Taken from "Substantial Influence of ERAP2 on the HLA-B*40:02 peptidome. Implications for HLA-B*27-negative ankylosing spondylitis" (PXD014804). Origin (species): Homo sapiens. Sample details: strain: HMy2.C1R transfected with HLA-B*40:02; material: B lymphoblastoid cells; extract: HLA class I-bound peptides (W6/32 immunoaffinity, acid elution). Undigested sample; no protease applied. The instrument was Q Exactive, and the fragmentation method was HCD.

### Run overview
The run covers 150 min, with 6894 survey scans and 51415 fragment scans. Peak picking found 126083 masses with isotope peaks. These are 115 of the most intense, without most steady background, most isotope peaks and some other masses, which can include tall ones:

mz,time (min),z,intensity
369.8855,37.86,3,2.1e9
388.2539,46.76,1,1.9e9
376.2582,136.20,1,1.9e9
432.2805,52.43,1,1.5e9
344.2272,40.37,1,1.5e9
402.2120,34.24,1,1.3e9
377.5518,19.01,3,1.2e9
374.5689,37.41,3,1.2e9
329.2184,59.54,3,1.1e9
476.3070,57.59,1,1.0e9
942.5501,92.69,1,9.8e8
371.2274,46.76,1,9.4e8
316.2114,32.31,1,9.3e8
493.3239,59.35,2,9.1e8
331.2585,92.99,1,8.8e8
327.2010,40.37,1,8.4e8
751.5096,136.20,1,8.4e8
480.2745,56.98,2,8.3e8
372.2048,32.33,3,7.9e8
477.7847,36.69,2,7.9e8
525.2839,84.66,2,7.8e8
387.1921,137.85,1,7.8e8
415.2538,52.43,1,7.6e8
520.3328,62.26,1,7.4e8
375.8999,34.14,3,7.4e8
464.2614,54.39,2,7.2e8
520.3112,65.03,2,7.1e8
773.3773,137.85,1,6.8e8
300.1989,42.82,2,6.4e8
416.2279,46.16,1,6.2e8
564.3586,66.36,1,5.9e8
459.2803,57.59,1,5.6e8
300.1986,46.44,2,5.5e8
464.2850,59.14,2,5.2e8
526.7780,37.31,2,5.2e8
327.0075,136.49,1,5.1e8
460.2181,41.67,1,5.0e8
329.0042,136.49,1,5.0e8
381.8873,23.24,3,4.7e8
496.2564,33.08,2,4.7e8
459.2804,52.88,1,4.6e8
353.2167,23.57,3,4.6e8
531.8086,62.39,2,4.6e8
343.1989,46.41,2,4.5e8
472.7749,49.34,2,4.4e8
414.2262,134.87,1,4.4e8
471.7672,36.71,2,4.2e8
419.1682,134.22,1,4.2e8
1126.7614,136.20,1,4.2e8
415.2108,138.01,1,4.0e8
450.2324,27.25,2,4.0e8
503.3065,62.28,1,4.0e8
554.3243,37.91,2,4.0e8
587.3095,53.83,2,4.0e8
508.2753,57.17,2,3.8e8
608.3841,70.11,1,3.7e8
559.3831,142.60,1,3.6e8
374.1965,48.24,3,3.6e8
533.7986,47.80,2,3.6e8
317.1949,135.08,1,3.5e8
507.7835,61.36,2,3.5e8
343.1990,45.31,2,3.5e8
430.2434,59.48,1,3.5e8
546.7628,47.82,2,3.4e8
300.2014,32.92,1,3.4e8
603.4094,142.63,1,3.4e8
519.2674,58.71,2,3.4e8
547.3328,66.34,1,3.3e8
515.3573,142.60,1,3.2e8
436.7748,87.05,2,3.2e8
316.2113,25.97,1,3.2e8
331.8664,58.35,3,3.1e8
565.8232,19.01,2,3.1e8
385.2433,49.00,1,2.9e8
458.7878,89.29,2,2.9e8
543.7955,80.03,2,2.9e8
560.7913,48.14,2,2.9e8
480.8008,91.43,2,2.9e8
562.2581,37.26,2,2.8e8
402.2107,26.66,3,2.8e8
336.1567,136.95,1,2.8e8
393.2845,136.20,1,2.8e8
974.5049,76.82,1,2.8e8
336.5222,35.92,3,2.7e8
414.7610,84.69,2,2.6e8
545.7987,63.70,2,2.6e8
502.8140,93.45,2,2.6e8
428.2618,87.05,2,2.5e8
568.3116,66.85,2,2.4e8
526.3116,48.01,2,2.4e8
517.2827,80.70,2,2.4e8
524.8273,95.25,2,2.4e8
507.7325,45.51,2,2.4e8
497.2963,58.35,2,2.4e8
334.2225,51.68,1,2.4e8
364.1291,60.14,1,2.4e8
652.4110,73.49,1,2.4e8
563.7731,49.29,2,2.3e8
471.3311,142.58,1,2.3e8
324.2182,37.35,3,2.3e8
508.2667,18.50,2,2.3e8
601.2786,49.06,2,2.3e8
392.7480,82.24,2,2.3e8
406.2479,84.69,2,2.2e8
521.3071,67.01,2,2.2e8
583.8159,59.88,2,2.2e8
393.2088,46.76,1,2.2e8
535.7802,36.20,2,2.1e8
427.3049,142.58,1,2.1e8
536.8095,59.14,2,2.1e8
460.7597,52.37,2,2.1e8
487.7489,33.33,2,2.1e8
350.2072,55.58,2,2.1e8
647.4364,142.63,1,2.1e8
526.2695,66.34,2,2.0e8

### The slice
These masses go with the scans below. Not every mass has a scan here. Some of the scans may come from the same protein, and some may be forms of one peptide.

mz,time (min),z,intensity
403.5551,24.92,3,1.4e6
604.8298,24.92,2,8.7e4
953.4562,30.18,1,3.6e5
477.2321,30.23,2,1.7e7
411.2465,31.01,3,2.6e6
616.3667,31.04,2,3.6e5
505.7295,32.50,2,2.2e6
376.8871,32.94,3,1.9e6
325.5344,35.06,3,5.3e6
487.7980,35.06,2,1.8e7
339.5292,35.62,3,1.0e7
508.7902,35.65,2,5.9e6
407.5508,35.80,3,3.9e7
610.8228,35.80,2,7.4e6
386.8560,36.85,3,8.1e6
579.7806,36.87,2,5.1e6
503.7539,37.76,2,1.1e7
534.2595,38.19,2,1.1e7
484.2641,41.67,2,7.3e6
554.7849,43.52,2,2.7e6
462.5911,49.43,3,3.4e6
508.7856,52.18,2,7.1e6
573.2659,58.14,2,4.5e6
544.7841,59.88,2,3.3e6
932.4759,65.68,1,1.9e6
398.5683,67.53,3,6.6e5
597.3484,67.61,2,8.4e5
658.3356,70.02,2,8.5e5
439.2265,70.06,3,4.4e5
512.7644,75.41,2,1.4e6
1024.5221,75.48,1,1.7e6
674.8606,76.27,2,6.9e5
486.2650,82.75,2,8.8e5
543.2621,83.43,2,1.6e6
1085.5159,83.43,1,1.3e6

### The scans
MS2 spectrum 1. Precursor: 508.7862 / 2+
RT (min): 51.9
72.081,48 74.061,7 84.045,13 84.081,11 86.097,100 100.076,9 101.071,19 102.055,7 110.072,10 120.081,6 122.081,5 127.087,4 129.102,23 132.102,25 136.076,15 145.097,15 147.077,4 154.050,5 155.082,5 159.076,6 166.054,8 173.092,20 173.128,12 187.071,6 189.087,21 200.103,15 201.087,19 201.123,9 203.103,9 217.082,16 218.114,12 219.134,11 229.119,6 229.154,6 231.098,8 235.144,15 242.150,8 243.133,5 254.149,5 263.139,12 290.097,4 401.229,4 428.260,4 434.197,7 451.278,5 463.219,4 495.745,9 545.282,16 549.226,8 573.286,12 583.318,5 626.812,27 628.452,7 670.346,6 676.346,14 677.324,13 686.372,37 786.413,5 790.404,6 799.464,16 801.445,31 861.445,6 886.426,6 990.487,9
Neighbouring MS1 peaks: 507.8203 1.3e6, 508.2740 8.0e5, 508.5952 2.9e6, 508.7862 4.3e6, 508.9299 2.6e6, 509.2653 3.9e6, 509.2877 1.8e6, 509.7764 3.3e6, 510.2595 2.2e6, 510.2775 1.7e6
Proposed peptides:
#1 KESEVLLQA - good
Protein: Centriolin (CNTRL, Q7Z7A1)
Assignments: 72.081 -> immonium V | 84.045 -> immonium E-H2O | 84.081 -> immonium K-NH3 | 86.097 -> immonium L/I | 101.071 -> immonium Q | 102.055 -> immonium E | 200.103 -> y2-H2O | 201.087 -> y2-NH3 | 218.114 -> y2 | 573.286 -> b5 | 686.372 -> b6 | 799.464 -> b7

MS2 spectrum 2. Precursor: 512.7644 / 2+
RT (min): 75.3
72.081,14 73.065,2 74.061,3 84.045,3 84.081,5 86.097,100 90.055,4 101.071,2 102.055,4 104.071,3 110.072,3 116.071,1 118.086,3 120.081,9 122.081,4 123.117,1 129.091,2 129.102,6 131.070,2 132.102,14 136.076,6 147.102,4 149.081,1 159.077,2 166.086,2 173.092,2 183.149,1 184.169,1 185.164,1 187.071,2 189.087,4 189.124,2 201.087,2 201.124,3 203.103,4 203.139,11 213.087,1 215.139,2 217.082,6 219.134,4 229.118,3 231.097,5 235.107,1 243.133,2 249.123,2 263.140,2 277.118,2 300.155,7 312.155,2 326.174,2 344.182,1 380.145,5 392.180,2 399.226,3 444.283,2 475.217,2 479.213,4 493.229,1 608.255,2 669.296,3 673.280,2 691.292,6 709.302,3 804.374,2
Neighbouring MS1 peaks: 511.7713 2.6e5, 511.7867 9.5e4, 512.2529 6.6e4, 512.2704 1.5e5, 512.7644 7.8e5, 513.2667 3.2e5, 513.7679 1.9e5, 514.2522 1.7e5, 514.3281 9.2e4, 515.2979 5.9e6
Proposed peptides:
#1 SEYVETIIA - firm
Protein: 26S proteasome non-ATPase regulatory subunit 1 (PSMD1, Q99460)
Assignments: 72.081 -> immonium V | 74.061 -> immonium T | 84.045 -> immonium E-H2O | 86.097 -> immonium L/I | 90.055 -> y1 | 102.055 -> immonium E | 136.076 -> immonium Y | 189.087 -> a2 | 201.124 -> internal VE-CO | 203.103 -> internal ET-CO | 203.139 -> y2 | 213.087 -> internal ET-H2O | 215.139 -> internal TI | 217.082 -> b2 | 229.118 -> internal VE | 231.097 -> internal ET | 263.140 -> internal YV | 344.182 -> internal ETI | 380.145 -> b3 | 392.180 -> internal EYV | 479.213 -> b4 | 493.229 -> internal YVET | 608.255 -> b5 | 691.292 -> b6-H2O | 709.302 -> b6 | 804.374 -> b7-H2O

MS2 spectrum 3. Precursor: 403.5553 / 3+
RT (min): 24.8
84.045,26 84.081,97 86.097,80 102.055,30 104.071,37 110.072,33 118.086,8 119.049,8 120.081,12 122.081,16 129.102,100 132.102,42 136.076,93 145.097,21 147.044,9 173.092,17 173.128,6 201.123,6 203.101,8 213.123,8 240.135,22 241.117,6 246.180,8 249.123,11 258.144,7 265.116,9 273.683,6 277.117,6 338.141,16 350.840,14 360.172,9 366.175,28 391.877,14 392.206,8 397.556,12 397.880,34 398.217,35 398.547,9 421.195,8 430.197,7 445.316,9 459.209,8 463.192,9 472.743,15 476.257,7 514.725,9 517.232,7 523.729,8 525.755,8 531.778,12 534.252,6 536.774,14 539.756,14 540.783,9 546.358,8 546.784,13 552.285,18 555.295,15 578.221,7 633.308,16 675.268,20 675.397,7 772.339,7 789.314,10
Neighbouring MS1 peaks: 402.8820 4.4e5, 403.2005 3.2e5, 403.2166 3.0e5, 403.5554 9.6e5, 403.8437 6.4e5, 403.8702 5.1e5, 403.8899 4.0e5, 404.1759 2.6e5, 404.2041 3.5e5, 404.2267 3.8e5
Proposed peptides:
#1 KEFEETAKKV - firm
Protein: Baculoviral IAP repeat-containing protein 5 (BIRC5, O15392)
Assignments: 84.045 -> immonium E-H2O | 84.081 -> immonium K-NH3 | 102.055 -> immonium E | 118.086 -> y1 | 120.081 -> immonium F | 240.135 -> b2-H2O | 241.117 -> b2-NH3 | 246.180 -> y2 | 258.144 -> b2 | 273.683 -> y5^2 | 397.556 -> parent-H2O^3 | 397.880 -> parent-NH3^3 | 398.217 -> parent-NH3^3 isotope | 445.316 -> y4 | 476.257 -> y8^2 | 517.232 -> b4-NH3 | 531.778 -> y9-H2O^2 | 534.252 -> b4 | 540.783 -> y9^2 | 546.358 -> y5 | 675.397 -> y6

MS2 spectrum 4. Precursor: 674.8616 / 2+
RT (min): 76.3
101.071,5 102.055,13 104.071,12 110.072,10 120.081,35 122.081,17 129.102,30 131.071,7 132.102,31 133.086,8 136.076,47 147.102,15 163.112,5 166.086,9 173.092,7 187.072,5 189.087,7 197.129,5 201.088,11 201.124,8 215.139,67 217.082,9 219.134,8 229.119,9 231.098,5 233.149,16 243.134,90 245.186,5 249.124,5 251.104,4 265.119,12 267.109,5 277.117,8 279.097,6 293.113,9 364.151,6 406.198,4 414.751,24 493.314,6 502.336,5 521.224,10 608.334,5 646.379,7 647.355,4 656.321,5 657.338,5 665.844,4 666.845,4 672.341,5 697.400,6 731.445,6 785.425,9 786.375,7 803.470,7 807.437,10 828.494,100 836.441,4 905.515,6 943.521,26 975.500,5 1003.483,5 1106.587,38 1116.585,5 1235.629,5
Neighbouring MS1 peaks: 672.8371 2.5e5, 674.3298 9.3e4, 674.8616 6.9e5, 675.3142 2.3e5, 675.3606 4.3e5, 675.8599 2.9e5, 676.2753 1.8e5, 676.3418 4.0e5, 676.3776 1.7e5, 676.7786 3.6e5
Proposed peptides:
#1 LEYDPTQRITL - firm
Protein: Dual specificity protein kinase CLK4 (CLK4, Q9HAZ1)
Assignments: 101.071 -> immonium Q | 102.055 -> immonium E | 132.102 -> y1 | 136.076 -> immonium Y | 215.139 -> a2 | 233.149 -> y2 | 243.134 -> b2 | 251.104 -> internal YD-CO | 265.119 -> internal EY-CO | 279.097 -> internal YD | 293.113 -> internal EY | 406.198 -> b3 | 414.751 -> y7^2 | 502.336 -> y4 | 521.224 -> b4 | 697.400 -> internal PTQRIT | 731.445 -> y6 | 828.494 -> y7 | 943.521 -> y8 | 1003.483 -> b8 | 1106.587 -> y9 | 1235.629 -> y10

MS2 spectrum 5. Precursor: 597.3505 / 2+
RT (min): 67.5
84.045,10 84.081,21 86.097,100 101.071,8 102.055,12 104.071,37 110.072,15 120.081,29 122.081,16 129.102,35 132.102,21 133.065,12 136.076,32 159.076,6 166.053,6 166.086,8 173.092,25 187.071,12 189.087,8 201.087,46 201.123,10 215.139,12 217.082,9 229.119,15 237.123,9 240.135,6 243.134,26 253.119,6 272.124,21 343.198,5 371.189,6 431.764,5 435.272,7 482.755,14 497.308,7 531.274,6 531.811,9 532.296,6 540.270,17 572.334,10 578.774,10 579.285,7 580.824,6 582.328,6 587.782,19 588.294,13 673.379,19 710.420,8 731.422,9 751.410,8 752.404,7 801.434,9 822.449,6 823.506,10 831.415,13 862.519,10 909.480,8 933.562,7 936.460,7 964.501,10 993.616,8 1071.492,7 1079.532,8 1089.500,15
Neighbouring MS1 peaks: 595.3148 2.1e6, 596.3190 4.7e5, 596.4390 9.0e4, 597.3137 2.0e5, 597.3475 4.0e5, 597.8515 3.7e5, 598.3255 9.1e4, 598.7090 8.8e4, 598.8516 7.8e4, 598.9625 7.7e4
Proposed peptides:
#1 AEAVLKHIAEL - firm
Protein: Ubiquitin-like modifier-activating enzyme 6 (UBA6, A0AVT1)
Assignments: 84.045 -> immonium E-H2O | 84.081 -> immonium K-NH3 | 86.097 -> immonium L/I | 102.055 -> immonium E | 110.072 -> immonium H | 132.102 -> y1 | 173.092 -> a2 | 201.087 -> b2 | 243.134 -> y2-H2O | 272.124 -> b3 | 343.198 -> a4 | 371.189 -> b4 | 431.764 -> b8^2 | 497.308 -> y9^2 | 531.811 -> b10^2 | 582.328 -> y5 | 710.420 -> y6 | 731.422 -> b7-H2O | 823.506 -> y7 | 862.519 -> b8 | 933.562 -> b9 | 993.616 -> y9

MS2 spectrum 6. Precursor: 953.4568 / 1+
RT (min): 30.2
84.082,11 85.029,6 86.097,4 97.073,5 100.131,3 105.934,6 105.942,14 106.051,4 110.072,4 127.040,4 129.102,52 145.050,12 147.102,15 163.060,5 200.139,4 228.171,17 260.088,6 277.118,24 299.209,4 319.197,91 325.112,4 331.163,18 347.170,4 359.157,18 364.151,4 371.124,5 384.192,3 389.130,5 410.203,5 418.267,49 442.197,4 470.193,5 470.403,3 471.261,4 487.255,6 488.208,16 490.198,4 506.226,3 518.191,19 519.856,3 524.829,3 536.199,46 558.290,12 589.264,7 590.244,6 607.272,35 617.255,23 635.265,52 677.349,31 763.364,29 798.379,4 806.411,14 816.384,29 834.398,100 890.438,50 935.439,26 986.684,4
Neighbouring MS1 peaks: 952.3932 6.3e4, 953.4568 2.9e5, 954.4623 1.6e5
Proposed peptides:
#1 FESGDVKAT - firm
Protein: COMM domain-containing protein 4 (COMMD4, Q9H0A8)
Assignments: 84.082 -> immonium K-NH3 | 200.139 -> internal KA | 228.171 -> internal VK | 260.088 -> internal SGD | 277.118 -> b2 | 299.209 -> internal VKA | 319.197 -> y3 | 359.157 -> internal SGDV | 364.151 -> b3 | 389.130 -> internal ESGD | 418.267 -> y4 | 518.191 -> b5-H2O | 536.199 -> b5 | 607.272 -> a6 | 617.255 -> b6-H2O | 635.265 -> b6 | 677.349 -> y7 | 763.364 -> b7 | 816.384 -> b8-H2O | 834.398 -> b8 | 935.439 -> parent-H2O

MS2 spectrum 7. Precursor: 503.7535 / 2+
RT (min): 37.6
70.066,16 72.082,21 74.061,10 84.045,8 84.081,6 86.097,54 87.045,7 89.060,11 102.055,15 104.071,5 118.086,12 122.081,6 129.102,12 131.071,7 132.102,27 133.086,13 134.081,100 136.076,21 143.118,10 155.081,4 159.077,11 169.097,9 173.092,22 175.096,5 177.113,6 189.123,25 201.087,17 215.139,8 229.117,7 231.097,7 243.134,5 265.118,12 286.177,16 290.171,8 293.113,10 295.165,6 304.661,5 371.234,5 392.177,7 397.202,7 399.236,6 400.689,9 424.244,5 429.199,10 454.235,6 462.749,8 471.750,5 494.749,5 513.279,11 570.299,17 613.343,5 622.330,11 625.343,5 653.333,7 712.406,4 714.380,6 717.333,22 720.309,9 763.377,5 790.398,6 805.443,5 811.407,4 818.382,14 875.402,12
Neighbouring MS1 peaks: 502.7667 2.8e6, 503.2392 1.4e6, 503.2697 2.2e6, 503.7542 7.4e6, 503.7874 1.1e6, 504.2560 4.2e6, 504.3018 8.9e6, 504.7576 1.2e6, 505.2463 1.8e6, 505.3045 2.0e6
Proposed peptides:
#1 REINGM(ox)TGL - firm
Protein: Ubiquitin-like modifier-activating enzyme 6 (UBA6, A0AVT1)
Assignments: 74.061 -> immonium T | 84.045 -> immonium E-H2O | 86.097 -> immonium L/I | 102.055 -> immonium E | 132.102 -> y1 | 189.123 -> y2 | 290.171 -> y3 | 399.236 -> b3 | 400.689 -> b7-H2O^2 | 429.199 -> b8-H2O^2 | 471.750 -> parent-CH4SO^2 | 494.749 -> parent-H2O^2 | 513.279 -> b4 | 570.299 -> b5 | 653.333 -> b6-CH4SO | 717.333 -> b6 | 811.407 -> b8-CH4SO | 818.382 -> b7 | 875.402 -> b8

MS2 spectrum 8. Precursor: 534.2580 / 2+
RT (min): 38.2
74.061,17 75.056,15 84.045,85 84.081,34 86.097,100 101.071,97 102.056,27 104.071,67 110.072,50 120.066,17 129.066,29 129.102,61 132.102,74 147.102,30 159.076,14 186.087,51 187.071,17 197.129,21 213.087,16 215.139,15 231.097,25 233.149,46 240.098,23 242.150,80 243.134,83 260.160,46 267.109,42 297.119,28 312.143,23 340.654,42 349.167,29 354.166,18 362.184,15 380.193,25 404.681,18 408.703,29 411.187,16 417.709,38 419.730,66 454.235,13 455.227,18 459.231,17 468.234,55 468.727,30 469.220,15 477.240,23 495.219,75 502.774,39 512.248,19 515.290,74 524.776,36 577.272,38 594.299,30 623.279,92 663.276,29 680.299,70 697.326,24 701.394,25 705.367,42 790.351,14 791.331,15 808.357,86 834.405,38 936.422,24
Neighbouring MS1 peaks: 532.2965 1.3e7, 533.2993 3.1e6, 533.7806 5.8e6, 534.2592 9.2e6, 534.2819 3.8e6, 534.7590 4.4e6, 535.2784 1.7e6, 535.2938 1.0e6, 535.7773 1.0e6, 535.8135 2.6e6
Proposed peptides:
#1 HELDQGQQL - firm
Protein: Transcription elongation factor SPT6 (SUPT6H, Q7KZ85)
Assignments: 84.045 -> immonium E-H2O | 86.097 -> immonium L/I | 101.071 -> immonium Q | 102.056 -> immonium E | 110.072 -> immonium H | 132.102 -> y1 | 242.150 -> y2-H2O | 243.134 -> y2-NH3 | 260.160 -> y2 | 267.109 -> b2 | 312.143 -> b5^2 | 340.654 -> b6^2 | 362.184 -> b3-H2O | 380.193 -> b3 | 404.681 -> b7^2 | 495.219 -> b4 | 623.279 -> b5 | 663.276 -> b6-NH3 | 680.299 -> b6 | 790.351 -> b7-H2O | 791.331 -> b7-NH3 | 808.357 -> b7 | 936.422 -> b8

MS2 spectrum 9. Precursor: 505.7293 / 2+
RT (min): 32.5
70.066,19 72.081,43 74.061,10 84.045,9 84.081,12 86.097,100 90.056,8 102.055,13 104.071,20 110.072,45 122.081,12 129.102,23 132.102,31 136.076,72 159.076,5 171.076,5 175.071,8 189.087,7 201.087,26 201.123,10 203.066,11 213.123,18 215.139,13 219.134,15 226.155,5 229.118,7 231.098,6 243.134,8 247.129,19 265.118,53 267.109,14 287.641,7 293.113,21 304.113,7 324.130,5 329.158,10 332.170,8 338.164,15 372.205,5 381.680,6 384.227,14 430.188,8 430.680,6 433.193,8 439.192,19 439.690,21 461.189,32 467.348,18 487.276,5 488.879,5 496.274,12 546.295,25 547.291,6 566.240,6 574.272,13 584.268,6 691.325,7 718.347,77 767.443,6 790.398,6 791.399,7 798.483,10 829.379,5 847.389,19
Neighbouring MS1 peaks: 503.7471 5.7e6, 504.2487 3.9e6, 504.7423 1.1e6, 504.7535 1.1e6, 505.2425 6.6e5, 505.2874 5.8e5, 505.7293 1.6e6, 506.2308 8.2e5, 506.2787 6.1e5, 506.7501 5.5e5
Proposed peptides:
#1 YEGDGRNSL - firm
Protein: Kelch repeat and BTB domain-containing protein 8 (KBTBD8, Q8NFY9)
Assignments: 84.045 -> immonium E-H2O | 86.097 -> immonium L/I | 102.055 -> immonium E | 132.102 -> y1 | 136.076 -> immonium Y | 201.123 -> y2-H2O | 219.134 -> y2 | 265.118 -> a2 | 293.113 -> b2 | 329.158 -> internal DGR | 546.295 -> y5 | 718.347 -> y7 | 829.379 -> y8-H2O | 847.389 -> y8

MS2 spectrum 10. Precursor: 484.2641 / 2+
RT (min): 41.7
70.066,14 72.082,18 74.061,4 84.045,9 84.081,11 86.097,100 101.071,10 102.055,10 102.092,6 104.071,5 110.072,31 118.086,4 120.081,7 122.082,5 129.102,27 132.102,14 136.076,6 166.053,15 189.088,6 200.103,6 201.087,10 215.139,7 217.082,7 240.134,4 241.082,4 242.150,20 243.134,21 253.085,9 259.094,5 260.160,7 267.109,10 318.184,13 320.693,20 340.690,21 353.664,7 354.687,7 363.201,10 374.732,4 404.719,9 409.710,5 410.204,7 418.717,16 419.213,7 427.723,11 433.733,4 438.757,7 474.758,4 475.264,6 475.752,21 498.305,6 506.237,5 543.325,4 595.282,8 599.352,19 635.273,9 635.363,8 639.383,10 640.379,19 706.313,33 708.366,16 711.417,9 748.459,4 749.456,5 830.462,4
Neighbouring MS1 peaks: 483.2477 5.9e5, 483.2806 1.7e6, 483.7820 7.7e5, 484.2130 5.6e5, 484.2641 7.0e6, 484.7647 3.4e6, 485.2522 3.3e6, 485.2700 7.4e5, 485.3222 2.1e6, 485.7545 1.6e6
Proposed peptides:
#1 HEKEALQL - firm
Protein: 26S proteasome non-ATPase regulatory subunit 1 (PSMD1, Q99460)
Assignments: 84.045 -> immonium E-H2O | 84.081 -> immonium K-NH3 | 86.097 -> immonium L/I | 101.071 -> immonium Q | 102.055 -> immonium E | 110.072 -> immonium H | 132.102 -> y1 | 242.150 -> y2-H2O | 243.134 -> y2-NH3 | 260.160 -> y2 | 267.109 -> b2 | 354.687 -> b6^2 | 409.710 -> b7-H2O^2 | 410.204 -> b7-NH3^2 | 418.717 -> b7^2 | 475.264 -> parent-H2O^2 | 475.752 -> parent-NH3^2 | 506.237 -> b4-H2O | 595.282 -> b5 | 708.366 -> b6 | 830.462 -> y7

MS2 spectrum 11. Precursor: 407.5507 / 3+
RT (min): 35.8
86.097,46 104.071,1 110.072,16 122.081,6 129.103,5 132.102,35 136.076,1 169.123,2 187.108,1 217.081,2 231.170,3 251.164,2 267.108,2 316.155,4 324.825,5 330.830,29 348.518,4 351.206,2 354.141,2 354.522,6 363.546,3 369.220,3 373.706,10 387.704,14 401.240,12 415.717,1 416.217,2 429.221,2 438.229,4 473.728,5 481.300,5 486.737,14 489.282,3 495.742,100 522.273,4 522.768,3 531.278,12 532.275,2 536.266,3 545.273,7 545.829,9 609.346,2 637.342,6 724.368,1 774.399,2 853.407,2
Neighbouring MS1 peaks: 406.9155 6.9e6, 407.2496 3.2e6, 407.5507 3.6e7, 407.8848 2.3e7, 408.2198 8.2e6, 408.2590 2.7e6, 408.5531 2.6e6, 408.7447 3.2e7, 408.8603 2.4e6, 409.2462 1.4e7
Proposed peptides:
#1 HERTIHTDVL - firm
Protein: ATP-dependent RNA helicase DHX8 (DHX8, Q14562) (or a close relative)
Assignments: 86.097 -> immonium L/I | 110.072 -> immonium H | 132.102 -> y1 | 217.081 -> internal TD | 231.170 -> y2 | 267.108 -> b2 | 354.141 -> internal HTD | 387.704 -> b6^2 | 429.221 -> b7-H2O^2 | 438.229 -> b7^2 | 486.737 -> b8-H2O^2 | 495.742 -> b8^2 | 536.266 -> b9-H2O^2 | 545.273 -> b9^2 | 609.346 -> a5 | 637.342 -> b5 | 774.399 -> b6

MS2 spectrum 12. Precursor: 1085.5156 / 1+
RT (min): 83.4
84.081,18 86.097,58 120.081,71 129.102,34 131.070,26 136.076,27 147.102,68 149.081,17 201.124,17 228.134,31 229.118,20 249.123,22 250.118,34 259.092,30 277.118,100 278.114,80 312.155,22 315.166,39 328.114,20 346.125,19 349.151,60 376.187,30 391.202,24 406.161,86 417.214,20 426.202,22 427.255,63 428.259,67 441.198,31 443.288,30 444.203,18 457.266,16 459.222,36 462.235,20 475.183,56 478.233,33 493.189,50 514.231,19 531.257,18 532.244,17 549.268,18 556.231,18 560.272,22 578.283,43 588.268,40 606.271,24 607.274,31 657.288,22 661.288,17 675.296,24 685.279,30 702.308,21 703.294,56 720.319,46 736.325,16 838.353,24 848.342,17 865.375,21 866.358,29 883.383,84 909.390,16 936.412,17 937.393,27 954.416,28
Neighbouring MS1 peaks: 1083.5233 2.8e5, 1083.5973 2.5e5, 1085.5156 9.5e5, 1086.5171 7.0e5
Proposed peptides:
#1 FEESLNYAL - firm
Protein: 26S proteasome non-ATPase regulatory subunit 1 (PSMD1, Q99460)
Assignments: 86.097 -> immonium L/I | 120.081 -> immonium F | 136.076 -> immonium Y | 249.123 -> a2 | 277.118 -> b2 | 315.166 -> internal SLN | 328.114 -> internal EES-H2O | 346.125 -> internal EES | 349.151 -> internal NYA | 406.161 -> b3 | 462.235 -> y4-H2O | 475.183 -> b4-H2O | 493.189 -> b4 | 578.283 -> a5 | 588.268 -> b5-H2O | 606.271 -> b5 | 702.308 -> b6-H2O | 703.294 -> b6-NH3 | 720.319 -> b6 | 865.375 -> b7-H2O | 866.358 -> b7-NH3 | 883.383 -> b7 | 936.412 -> b8-H2O | 937.393 -> b8-NH3 | 954.416 -> b8

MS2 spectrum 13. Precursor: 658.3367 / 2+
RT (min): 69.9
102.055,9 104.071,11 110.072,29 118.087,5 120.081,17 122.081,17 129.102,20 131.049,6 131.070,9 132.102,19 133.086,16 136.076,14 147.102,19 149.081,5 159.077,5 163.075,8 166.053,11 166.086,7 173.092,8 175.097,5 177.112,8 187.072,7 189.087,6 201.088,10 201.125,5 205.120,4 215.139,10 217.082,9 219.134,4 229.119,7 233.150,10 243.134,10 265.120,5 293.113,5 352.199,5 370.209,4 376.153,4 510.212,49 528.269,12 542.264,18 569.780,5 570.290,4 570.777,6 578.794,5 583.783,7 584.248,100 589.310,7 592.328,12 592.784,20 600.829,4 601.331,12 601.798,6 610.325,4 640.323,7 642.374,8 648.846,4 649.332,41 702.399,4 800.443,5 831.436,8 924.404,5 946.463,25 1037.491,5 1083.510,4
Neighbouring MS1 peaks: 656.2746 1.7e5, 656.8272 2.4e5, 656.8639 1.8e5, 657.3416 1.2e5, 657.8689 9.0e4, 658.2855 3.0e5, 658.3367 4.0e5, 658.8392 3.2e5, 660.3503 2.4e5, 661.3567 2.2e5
Proposed peptides:
#1 RDFAVLEDHTL - firm
Protein: Coiled-coil domain-containing protein 50 (CCDC50, Q8IVM0)
Assignments: 102.055 -> immonium E | 110.072 -> immonium H | 120.081 -> immonium F | 132.102 -> y1 | 215.139 -> y2-H2O | 233.150 -> y2 | 352.199 -> y3-H2O | 370.209 -> y3 | 542.264 -> b9^2 | 583.783 -> b10-H2O^2 | 589.310 -> b5 | 592.784 -> b10^2 | 649.332 -> parent-H2O^2 | 702.399 -> b6 | 831.436 -> b7 | 946.463 -> b8

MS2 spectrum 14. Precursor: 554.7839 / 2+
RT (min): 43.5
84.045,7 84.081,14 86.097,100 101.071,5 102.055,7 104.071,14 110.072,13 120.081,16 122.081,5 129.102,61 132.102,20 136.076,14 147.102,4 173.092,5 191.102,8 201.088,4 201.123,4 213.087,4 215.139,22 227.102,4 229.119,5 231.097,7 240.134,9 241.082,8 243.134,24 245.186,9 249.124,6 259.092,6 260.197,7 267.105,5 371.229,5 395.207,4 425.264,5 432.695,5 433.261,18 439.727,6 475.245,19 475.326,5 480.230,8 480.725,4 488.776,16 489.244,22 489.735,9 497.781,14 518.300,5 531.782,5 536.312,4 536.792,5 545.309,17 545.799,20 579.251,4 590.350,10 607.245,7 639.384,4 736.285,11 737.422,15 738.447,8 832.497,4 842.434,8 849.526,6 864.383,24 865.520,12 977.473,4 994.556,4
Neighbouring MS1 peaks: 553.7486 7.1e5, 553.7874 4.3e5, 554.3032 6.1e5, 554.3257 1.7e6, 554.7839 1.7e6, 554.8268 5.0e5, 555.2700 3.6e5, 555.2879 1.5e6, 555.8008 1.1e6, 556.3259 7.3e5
Proposed peptides:
#1 (pyro)-QETQHEKIL - firm
Protein: 26S proteasome non-ATPase regulatory subunit 1 (PSMD1, Q99460)
Assignments: 84.045 -> a1 | 84.081 -> immonium K-NH3 | 86.097 -> immonium L/I | 101.071 -> immonium Q | 102.055 -> immonium E | 110.072 -> immonium H | 132.102 -> y1 | 213.087 -> a2 | 241.082 -> b2 | 245.186 -> y2 | 371.229 -> internal EKI | 432.695 -> b7^2 | 480.230 -> b8-H2O^2 | 480.725 -> b8-NH3^2 | 489.244 -> b8^2 | 579.251 -> a5 | 607.245 -> b5 | 639.384 -> y5 | 736.285 -> b6 | 864.383 -> b7 | 977.473 -> b8

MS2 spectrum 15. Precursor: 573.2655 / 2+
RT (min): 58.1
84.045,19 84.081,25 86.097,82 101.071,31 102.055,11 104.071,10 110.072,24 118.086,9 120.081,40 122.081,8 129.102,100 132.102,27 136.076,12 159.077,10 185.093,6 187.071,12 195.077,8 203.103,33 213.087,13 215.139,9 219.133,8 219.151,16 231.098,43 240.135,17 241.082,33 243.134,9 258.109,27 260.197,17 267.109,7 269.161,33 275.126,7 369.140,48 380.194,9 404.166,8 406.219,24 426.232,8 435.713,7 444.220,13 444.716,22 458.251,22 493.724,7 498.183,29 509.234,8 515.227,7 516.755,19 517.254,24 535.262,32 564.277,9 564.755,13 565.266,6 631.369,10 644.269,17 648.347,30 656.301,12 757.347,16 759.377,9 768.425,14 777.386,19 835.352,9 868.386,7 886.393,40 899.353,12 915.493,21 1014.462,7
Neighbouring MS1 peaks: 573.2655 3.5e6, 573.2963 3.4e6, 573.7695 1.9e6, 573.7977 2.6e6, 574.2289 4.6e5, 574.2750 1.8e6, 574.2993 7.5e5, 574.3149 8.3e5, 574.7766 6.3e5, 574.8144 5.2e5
Proposed peptides:
#1 (pyro)-QEQEIEHHL - firm
Protein: Coiled-coil domain-containing protein 50 (CCDC50, Q8IVM0)
Assignments: 84.045 -> a1 | 86.097 -> immonium L/I | 101.071 -> immonium Q | 102.055 -> immonium E | 110.072 -> immonium H | 132.102 -> y1 | 213.087 -> a2 | 215.139 -> internal EI-CO | 241.082 -> b2 | 243.134 -> internal EI | 258.109 -> internal EQ | 267.109 -> internal EH | 269.161 -> y2 | 275.126 -> internal HH | 369.140 -> b3 | 380.194 -> y6-H2O^2 | 404.166 -> internal EHH | 406.219 -> y3 | 444.220 -> y7-H2O^2 | 444.716 -> y7-NH3^2 | 498.183 -> b4 | 509.234 -> y8-NH3^2 | 517.254 -> y4-H2O | 535.262 -> y4 | 564.755 -> parent-NH3^2 | 648.347 -> y5 | 759.377 -> y6-H2O | 777.386 -> y6
Probably mixed in: TEFHELEKI/2 at m/z 573.29, with 231.098 -> b2 | 260.197 -> y2 | 515.227 -> b4 | 631.369 -> y5 | 644.269 -> b5 | 757.347 -> b6 | 768.425 -> y6 | 886.393 -> b7 | 915.493 -> y7

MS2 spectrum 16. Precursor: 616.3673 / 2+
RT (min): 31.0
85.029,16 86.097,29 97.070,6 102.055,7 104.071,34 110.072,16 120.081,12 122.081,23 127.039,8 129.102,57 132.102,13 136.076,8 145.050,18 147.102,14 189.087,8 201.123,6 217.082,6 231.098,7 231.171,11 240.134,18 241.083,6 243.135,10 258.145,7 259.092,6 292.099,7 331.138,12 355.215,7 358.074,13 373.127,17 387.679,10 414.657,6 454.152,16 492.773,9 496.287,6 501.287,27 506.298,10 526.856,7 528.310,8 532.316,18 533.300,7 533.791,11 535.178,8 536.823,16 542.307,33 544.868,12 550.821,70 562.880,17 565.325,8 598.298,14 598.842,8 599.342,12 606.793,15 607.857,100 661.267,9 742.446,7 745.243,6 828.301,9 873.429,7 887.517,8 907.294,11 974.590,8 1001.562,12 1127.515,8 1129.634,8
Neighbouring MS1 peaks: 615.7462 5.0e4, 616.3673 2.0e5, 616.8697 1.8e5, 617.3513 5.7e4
Proposed peptides:
#1 KEKEKVSTAVL - good
Protein: 26S proteasome non-ATPase regulatory subunit 1 (PSMD1, Q99460)
Assignments: 86.097 -> immonium L/I | 102.055 -> immonium E | 132.102 -> y1 | 231.171 -> y2 | 240.134 -> b2-H2O | 258.145 -> b2 | 492.773 -> b9-NH3^2 | 501.287 -> b9^2 | 542.307 -> b10-NH3^2 | 550.821 -> b10^2 | 607.857 -> parent-NH3^2 | 742.446 -> b6 | 974.590 -> y9 | 1001.562 -> b9

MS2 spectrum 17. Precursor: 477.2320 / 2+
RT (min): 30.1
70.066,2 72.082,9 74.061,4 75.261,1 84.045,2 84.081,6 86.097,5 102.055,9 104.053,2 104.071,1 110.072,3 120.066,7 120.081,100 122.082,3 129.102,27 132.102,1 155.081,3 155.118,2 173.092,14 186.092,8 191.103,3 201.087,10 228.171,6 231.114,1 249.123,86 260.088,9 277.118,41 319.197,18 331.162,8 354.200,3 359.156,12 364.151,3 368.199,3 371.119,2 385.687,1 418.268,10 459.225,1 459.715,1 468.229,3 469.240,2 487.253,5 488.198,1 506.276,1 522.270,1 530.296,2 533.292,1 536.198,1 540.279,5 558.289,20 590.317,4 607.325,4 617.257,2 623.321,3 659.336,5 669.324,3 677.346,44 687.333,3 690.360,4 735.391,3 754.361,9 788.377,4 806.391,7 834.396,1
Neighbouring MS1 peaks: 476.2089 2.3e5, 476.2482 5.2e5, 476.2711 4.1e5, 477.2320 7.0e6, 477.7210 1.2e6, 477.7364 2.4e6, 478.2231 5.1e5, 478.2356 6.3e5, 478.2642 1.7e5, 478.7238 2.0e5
Same neutral mass as scan 6, at another charge and at about the same time. Recurring here: scan 6's b2, b3, b5, b8, y3, y4 and y7.
Proposed peptides:
#1 FESGDVKAT - firm
Protein: COMM domain-containing protein 4 (COMMD4, Q9H0A8)
Assignments: 72.082 -> immonium V | 74.061 -> immonium T | 84.045 -> immonium E-H2O | 84.081 -> immonium K-NH3 | 102.055 -> y1-H2O | 120.066 -> y1 | 120.081 -> immonium F | 173.092 -> y2-H2O | 191.103 -> y2 | 228.171 -> internal VK | 249.123 -> a2 | 260.088 -> internal SGD | 277.118 -> b2 | 319.197 -> y3 | 359.156 -> internal SGDV | 364.151 -> b3 | 418.268 -> y4 | 468.229 -> parent-H2O^2 | 533.292 -> y5 | 536.198 -> b5 | 590.317 -> y6 | 617.257 -> b6-H2O | 659.336 -> y7-H2O | 677.346 -> y7 | 788.377 -> y8-H2O | 806.391 -> y8 | 834.396 -> b8

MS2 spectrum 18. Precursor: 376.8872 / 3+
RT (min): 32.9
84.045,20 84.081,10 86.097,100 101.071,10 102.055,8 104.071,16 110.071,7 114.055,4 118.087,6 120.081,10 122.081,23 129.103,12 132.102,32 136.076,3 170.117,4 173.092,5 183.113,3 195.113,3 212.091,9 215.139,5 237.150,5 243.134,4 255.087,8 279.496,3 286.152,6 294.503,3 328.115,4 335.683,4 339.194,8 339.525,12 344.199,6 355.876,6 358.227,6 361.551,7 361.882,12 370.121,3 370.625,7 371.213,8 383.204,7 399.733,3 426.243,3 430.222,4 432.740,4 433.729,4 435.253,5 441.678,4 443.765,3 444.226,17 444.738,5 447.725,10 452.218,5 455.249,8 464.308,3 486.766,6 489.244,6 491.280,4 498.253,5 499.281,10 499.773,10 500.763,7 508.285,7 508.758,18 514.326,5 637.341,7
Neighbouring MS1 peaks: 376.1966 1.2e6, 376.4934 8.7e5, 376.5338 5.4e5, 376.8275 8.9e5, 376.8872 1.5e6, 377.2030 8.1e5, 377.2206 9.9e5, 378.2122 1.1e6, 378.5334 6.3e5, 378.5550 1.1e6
Proposed peptides:
#1 REDRLKAQL - firm
Protein: Centriolin (CNTRL, Q7Z7A1)
Assignments: 84.045 -> immonium E-H2O | 84.081 -> immonium K-NH3 | 86.097 -> immonium L/I | 101.071 -> immonium Q | 102.055 -> immonium E | 132.102 -> y1 | 243.134 -> y2-NH3 | 286.152 -> b2 | 335.683 -> b5^2 | 371.213 -> parent-NH3^3 | 399.733 -> b6^2 | 426.243 -> b7-H2O^2 | 435.253 -> b7^2 | 499.281 -> b8^2

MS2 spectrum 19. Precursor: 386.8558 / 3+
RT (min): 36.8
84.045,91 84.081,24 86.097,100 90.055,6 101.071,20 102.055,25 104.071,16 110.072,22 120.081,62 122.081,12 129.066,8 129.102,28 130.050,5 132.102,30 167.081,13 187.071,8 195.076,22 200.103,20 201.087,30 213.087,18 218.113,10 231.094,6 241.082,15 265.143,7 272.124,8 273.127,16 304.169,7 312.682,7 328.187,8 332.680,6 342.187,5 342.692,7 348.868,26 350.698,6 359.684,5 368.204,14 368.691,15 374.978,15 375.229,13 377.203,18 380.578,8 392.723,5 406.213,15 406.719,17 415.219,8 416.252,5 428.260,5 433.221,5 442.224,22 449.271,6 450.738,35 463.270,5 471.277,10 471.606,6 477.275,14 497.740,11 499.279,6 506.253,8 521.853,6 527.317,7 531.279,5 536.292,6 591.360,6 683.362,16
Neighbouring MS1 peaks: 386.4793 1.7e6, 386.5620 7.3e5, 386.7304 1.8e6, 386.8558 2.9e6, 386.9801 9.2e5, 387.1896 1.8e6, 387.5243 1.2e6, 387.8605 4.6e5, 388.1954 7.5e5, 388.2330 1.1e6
Proposed peptides:
#1 EEFERIHQA - firm
Protein: Nuclear factor related to kappa-B-binding protein (NFRKB, Q6P4R8)
Assignments: 84.045 -> immonium E-H2O | 86.097 -> immonium L/I | 90.055 -> y1 | 101.071 -> immonium Q | 102.055 -> a1 | 110.072 -> immonium H | 120.081 -> immonium F | 200.103 -> y2-H2O | 201.087 -> y2-NH3 | 218.113 -> y2 | 231.094 -> a2 | 241.082 -> b2-H2O | 304.169 -> y5-NH3^2 | 312.682 -> y5^2 | 368.691 -> y6-NH3^2 | 377.203 -> y6^2 | 433.221 -> internal FER | 442.224 -> y7-NH3^2 | 450.738 -> y7^2 | 506.253 -> y8-H2O^2 | 536.292 -> internal ERIH

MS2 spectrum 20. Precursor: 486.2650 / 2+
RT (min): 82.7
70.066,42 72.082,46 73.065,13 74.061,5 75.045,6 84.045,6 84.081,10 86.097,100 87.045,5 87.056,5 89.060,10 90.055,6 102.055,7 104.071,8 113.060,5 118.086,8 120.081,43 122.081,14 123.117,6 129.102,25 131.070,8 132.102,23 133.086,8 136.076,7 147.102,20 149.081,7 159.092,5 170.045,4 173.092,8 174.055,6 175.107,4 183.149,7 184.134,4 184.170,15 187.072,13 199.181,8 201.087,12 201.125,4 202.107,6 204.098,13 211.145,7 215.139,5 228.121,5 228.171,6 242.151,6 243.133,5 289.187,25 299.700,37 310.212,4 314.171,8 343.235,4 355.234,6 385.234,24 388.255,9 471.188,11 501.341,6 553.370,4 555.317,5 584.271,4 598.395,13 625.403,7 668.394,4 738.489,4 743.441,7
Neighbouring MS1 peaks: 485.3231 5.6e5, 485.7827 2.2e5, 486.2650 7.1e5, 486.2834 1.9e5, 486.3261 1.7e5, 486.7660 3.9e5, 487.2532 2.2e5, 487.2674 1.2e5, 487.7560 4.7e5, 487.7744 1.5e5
Proposed peptides:
#1 (pyro)-QDFPLVKAA - firm
Protein: V-type proton ATPase subunit E 1 (ATP6V1E1, P36543)
Assignments: 70.066 -> immonium P | 72.082 -> immonium V | 84.045 -> a1 | 84.081 -> immonium K-NH3 | 86.097 -> immonium L/I | 90.055 -> y1 | 120.081 -> immonium F | 183.149 -> internal PL-CO | 211.145 -> internal PL | 228.171 -> internal VK | 289.187 -> y3 | 299.700 -> y6^2 | 310.212 -> internal PLV | 388.255 -> y4 | 471.188 -> b4 | 501.341 -> y5 | 584.271 -> b5 | 598.395 -> y6

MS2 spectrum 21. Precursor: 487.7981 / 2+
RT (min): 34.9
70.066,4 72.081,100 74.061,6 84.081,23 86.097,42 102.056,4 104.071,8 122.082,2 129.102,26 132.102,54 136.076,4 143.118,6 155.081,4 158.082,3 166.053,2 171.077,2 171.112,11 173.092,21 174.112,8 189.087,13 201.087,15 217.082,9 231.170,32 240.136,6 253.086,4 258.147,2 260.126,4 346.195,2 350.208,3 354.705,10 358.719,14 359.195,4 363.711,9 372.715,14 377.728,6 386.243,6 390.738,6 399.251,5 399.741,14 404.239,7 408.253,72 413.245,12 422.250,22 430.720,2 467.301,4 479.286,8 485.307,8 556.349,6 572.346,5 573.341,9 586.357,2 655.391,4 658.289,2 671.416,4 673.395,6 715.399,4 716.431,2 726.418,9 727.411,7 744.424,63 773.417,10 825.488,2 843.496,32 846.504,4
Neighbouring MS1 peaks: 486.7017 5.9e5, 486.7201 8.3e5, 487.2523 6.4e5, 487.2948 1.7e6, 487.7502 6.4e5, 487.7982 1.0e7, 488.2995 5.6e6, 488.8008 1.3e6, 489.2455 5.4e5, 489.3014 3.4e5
Against scan 16, this peptide measures about 257.14 Da lighter. The peaks in common include scan 16's b2, y1 and y2. Shifted by that mass, divided by the ion's charge: scan 16's b6 to 485.307 (b4 here), b9 to 744.424 (b7 here), b9^2 to 372.715 (b7^2 here), b10^2 to 422.250 (b8^2 here).
Proposed peptides:
#1 KEKVSTAVL - firm
Protein: 26S proteasome non-ATPase regulatory subunit 1 (PSMD1, Q99460)
Assignments: 72.081 -> immonium V | 74.061 -> immonium T | 84.081 -> immonium K-NH3 | 86.097 -> immonium L/I | 102.056 -> immonium E | 132.102 -> y1 | 143.118 -> internal AV-CO | 155.081 -> internal TA-H2O | 171.077 -> internal ST-H2O | 171.112 -> internal AV | 173.092 -> internal TA | 189.087 -> internal ST | 231.170 -> y2 | 240.136 -> b2-H2O | 258.147 -> b2 | 260.126 -> internal STA | 359.195 -> internal VSTA | 363.711 -> b7-H2O^2 | 372.715 -> b7^2 | 386.243 -> b3 | 413.245 -> b8-H2O^2 | 422.250 -> b8^2 | 467.301 -> b4-H2O | 479.286 -> parent-NH3^2 | 485.307 -> b4 | 572.346 -> b5 | 673.395 -> b6 | 716.431 -> a7 | 726.418 -> b7-H2O | 727.411 -> b7-NH3 | 744.424 -> b7 | 825.488 -> b8-H2O | 843.496 -> b8 | 846.504 -> y8

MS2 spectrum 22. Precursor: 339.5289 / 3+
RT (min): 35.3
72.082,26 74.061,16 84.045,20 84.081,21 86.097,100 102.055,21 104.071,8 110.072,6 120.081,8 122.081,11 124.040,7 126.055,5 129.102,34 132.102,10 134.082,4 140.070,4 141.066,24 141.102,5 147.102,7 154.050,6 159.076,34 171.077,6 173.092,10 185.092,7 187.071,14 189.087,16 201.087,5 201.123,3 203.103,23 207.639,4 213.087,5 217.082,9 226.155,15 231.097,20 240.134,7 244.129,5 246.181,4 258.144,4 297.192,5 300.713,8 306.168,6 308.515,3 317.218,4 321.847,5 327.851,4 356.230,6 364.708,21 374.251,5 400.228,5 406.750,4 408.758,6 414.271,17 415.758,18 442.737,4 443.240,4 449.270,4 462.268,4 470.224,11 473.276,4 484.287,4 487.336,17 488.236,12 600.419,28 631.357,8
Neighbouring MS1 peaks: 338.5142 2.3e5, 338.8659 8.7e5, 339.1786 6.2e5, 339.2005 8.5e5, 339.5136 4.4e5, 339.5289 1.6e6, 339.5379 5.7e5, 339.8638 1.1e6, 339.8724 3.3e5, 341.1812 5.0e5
Proposed peptides:
#1 GETEILRKA - firm
Protein: General transcription factor II-I repeat domain-containing protein 2A (GTF2IRD2, Q86UP8) (or a close relative)
Assignments: 74.061 -> immonium T | 84.045 -> immonium E-H2O | 84.081 -> immonium K-NH3 | 86.097 -> immonium L/I | 102.055 -> immonium E | 159.076 -> a2 | 187.071 -> b2 | 201.123 -> y2-NH3 | 300.713 -> y5^2 | 356.230 -> y6-H2O^2 | 374.251 -> y3 | 406.750 -> y7-H2O^2 | 415.758 -> y7^2 | 487.336 -> y4 | 600.419 -> y5

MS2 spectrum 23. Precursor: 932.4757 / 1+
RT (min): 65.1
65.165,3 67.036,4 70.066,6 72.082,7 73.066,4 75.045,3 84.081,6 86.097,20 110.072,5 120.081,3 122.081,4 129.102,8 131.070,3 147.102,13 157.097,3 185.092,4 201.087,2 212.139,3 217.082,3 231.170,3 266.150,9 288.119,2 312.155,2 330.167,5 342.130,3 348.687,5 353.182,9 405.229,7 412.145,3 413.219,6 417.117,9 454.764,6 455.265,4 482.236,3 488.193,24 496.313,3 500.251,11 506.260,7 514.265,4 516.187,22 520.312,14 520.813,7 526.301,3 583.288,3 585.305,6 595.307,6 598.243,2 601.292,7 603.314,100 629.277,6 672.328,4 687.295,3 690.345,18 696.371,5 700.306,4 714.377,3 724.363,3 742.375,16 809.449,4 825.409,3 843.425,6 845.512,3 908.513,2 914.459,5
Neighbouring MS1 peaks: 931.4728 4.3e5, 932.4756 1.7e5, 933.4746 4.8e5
Proposed peptides:
#1 IESPPAFTA - firm
Protein: Transcriptional adapter 1 (TADA1, Q96BN2)
Assignments: 70.066 -> immonium P | 86.097 -> immonium L/I | 120.081 -> immonium F | 157.097 -> internal SP-CO | 185.092 -> internal SP | 217.082 -> internal ES | 266.150 -> internal PPA | 330.167 -> b3 | 353.182 -> internal SPPA | 413.219 -> internal PPAF | 506.260 -> y5 | 514.265 -> internal PPAFT | 585.305 -> y6-H2O | 595.307 -> b6 | 603.314 -> y6 | 672.328 -> y7-H2O | 690.345 -> y7 | 714.377 -> a7 | 724.363 -> b7-H2O | 742.375 -> b7 | 825.409 -> b8-H2O | 843.425 -> b8 | 914.459 -> parent-H2O

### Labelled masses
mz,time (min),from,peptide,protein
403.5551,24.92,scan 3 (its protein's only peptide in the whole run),KEFEETAKKV,BIRC5 (rests on one peptide)
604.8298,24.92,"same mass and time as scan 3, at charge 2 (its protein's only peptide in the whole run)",KEFEETAKKV,BIRC5 (rests on one peptide)
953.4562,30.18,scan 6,FESGDVKAT,COMMD4
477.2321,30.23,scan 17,FESGDVKAT,COMMD4
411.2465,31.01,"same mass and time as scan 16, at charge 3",KEKEKVSTAVL,PSMD1
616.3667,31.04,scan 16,KEKEKVSTAVL,PSMD1
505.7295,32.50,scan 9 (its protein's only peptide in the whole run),YEGDGRNSL,KBTBD8 (rests on one peptide)
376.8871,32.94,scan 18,REDRLKAQL,CNTRL
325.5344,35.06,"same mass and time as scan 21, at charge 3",KEKVSTAVL,PSMD1
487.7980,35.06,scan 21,KEKVSTAVL,PSMD1
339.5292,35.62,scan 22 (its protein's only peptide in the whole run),GETEILRKA,GTF2IRD2 (or a close relative) (rests on one peptide)
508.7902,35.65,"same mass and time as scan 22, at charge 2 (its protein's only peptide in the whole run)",GETEILRKA,GTF2IRD2 (or a close relative) (rests on one peptide)
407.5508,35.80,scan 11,HERTIHTDVL,DHX8 (or a close relative)
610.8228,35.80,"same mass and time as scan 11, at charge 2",HERTIHTDVL,DHX8 (or a close relative)
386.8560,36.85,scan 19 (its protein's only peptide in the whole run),EEFERIHQA,NFRKB (rests on one peptide)
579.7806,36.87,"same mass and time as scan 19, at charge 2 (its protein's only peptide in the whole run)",EEFERIHQA,NFRKB (rests on one peptide)
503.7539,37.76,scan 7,REINGM(ox)TGL,UBA6
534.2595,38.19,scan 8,HELDQGQQL,SUPT6H
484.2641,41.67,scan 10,HEKEALQL,PSMD1
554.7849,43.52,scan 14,(pyro)-QETQHEKIL,PSMD1
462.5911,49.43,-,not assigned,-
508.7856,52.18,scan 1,KESEVLLQA,CNTRL
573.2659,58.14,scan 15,(pyro)-QEQEIEHHL,CCDC50
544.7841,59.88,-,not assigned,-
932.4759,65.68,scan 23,IESPPAFTA,TADA1
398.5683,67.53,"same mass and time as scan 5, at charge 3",AEAVLKHIAEL,UBA6
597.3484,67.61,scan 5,AEAVLKHIAEL,UBA6
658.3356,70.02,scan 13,RDFAVLEDHTL,CCDC50
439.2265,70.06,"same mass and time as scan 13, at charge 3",RDFAVLEDHTL,CCDC50
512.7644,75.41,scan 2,SEYVETIIA,PSMD1
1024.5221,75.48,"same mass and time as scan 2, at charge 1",SEYVETIIA,PSMD1
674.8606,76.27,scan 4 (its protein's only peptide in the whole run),LEYDPTQRITL,CLK4 (rests on one peptide)
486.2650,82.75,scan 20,(pyro)-QDFPLVKAA,ATP6V1E1
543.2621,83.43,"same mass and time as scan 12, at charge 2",FEESLNYAL,PSMD1
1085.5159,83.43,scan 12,FEESLNYAL,PSMD1

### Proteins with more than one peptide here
- Scans 1 and 18: 2 peptides of Centriolin (CNTRL, Q7Z7A1). These scans cover residues 1569-1577 and 2244-2252 of its 2325 residues.
- Scans 2, 10, 12, 14, 16 and 21: 6 peptides of 26S proteasome non-ATPase regulatory subunit 1 (PSMD1, Q99460). These scans cover residues 74-82, 94-102, 415-422, 537-545 and 823-833 of its 953 residues.
- Scans 5 and 7: 2 peptides of Ubiquitin-like modifier-activating enzyme 6 (UBA6, A0AVT1). These scans cover residues 119-129 and 248-256 of its 1052 residues.
- Scans 13 and 15: 2 peptides of Coiled-coil domain-containing protein 50 (CCDC50, Q8IVM0). These scans cover residues 19-29 and 34-42 of its 306 residues.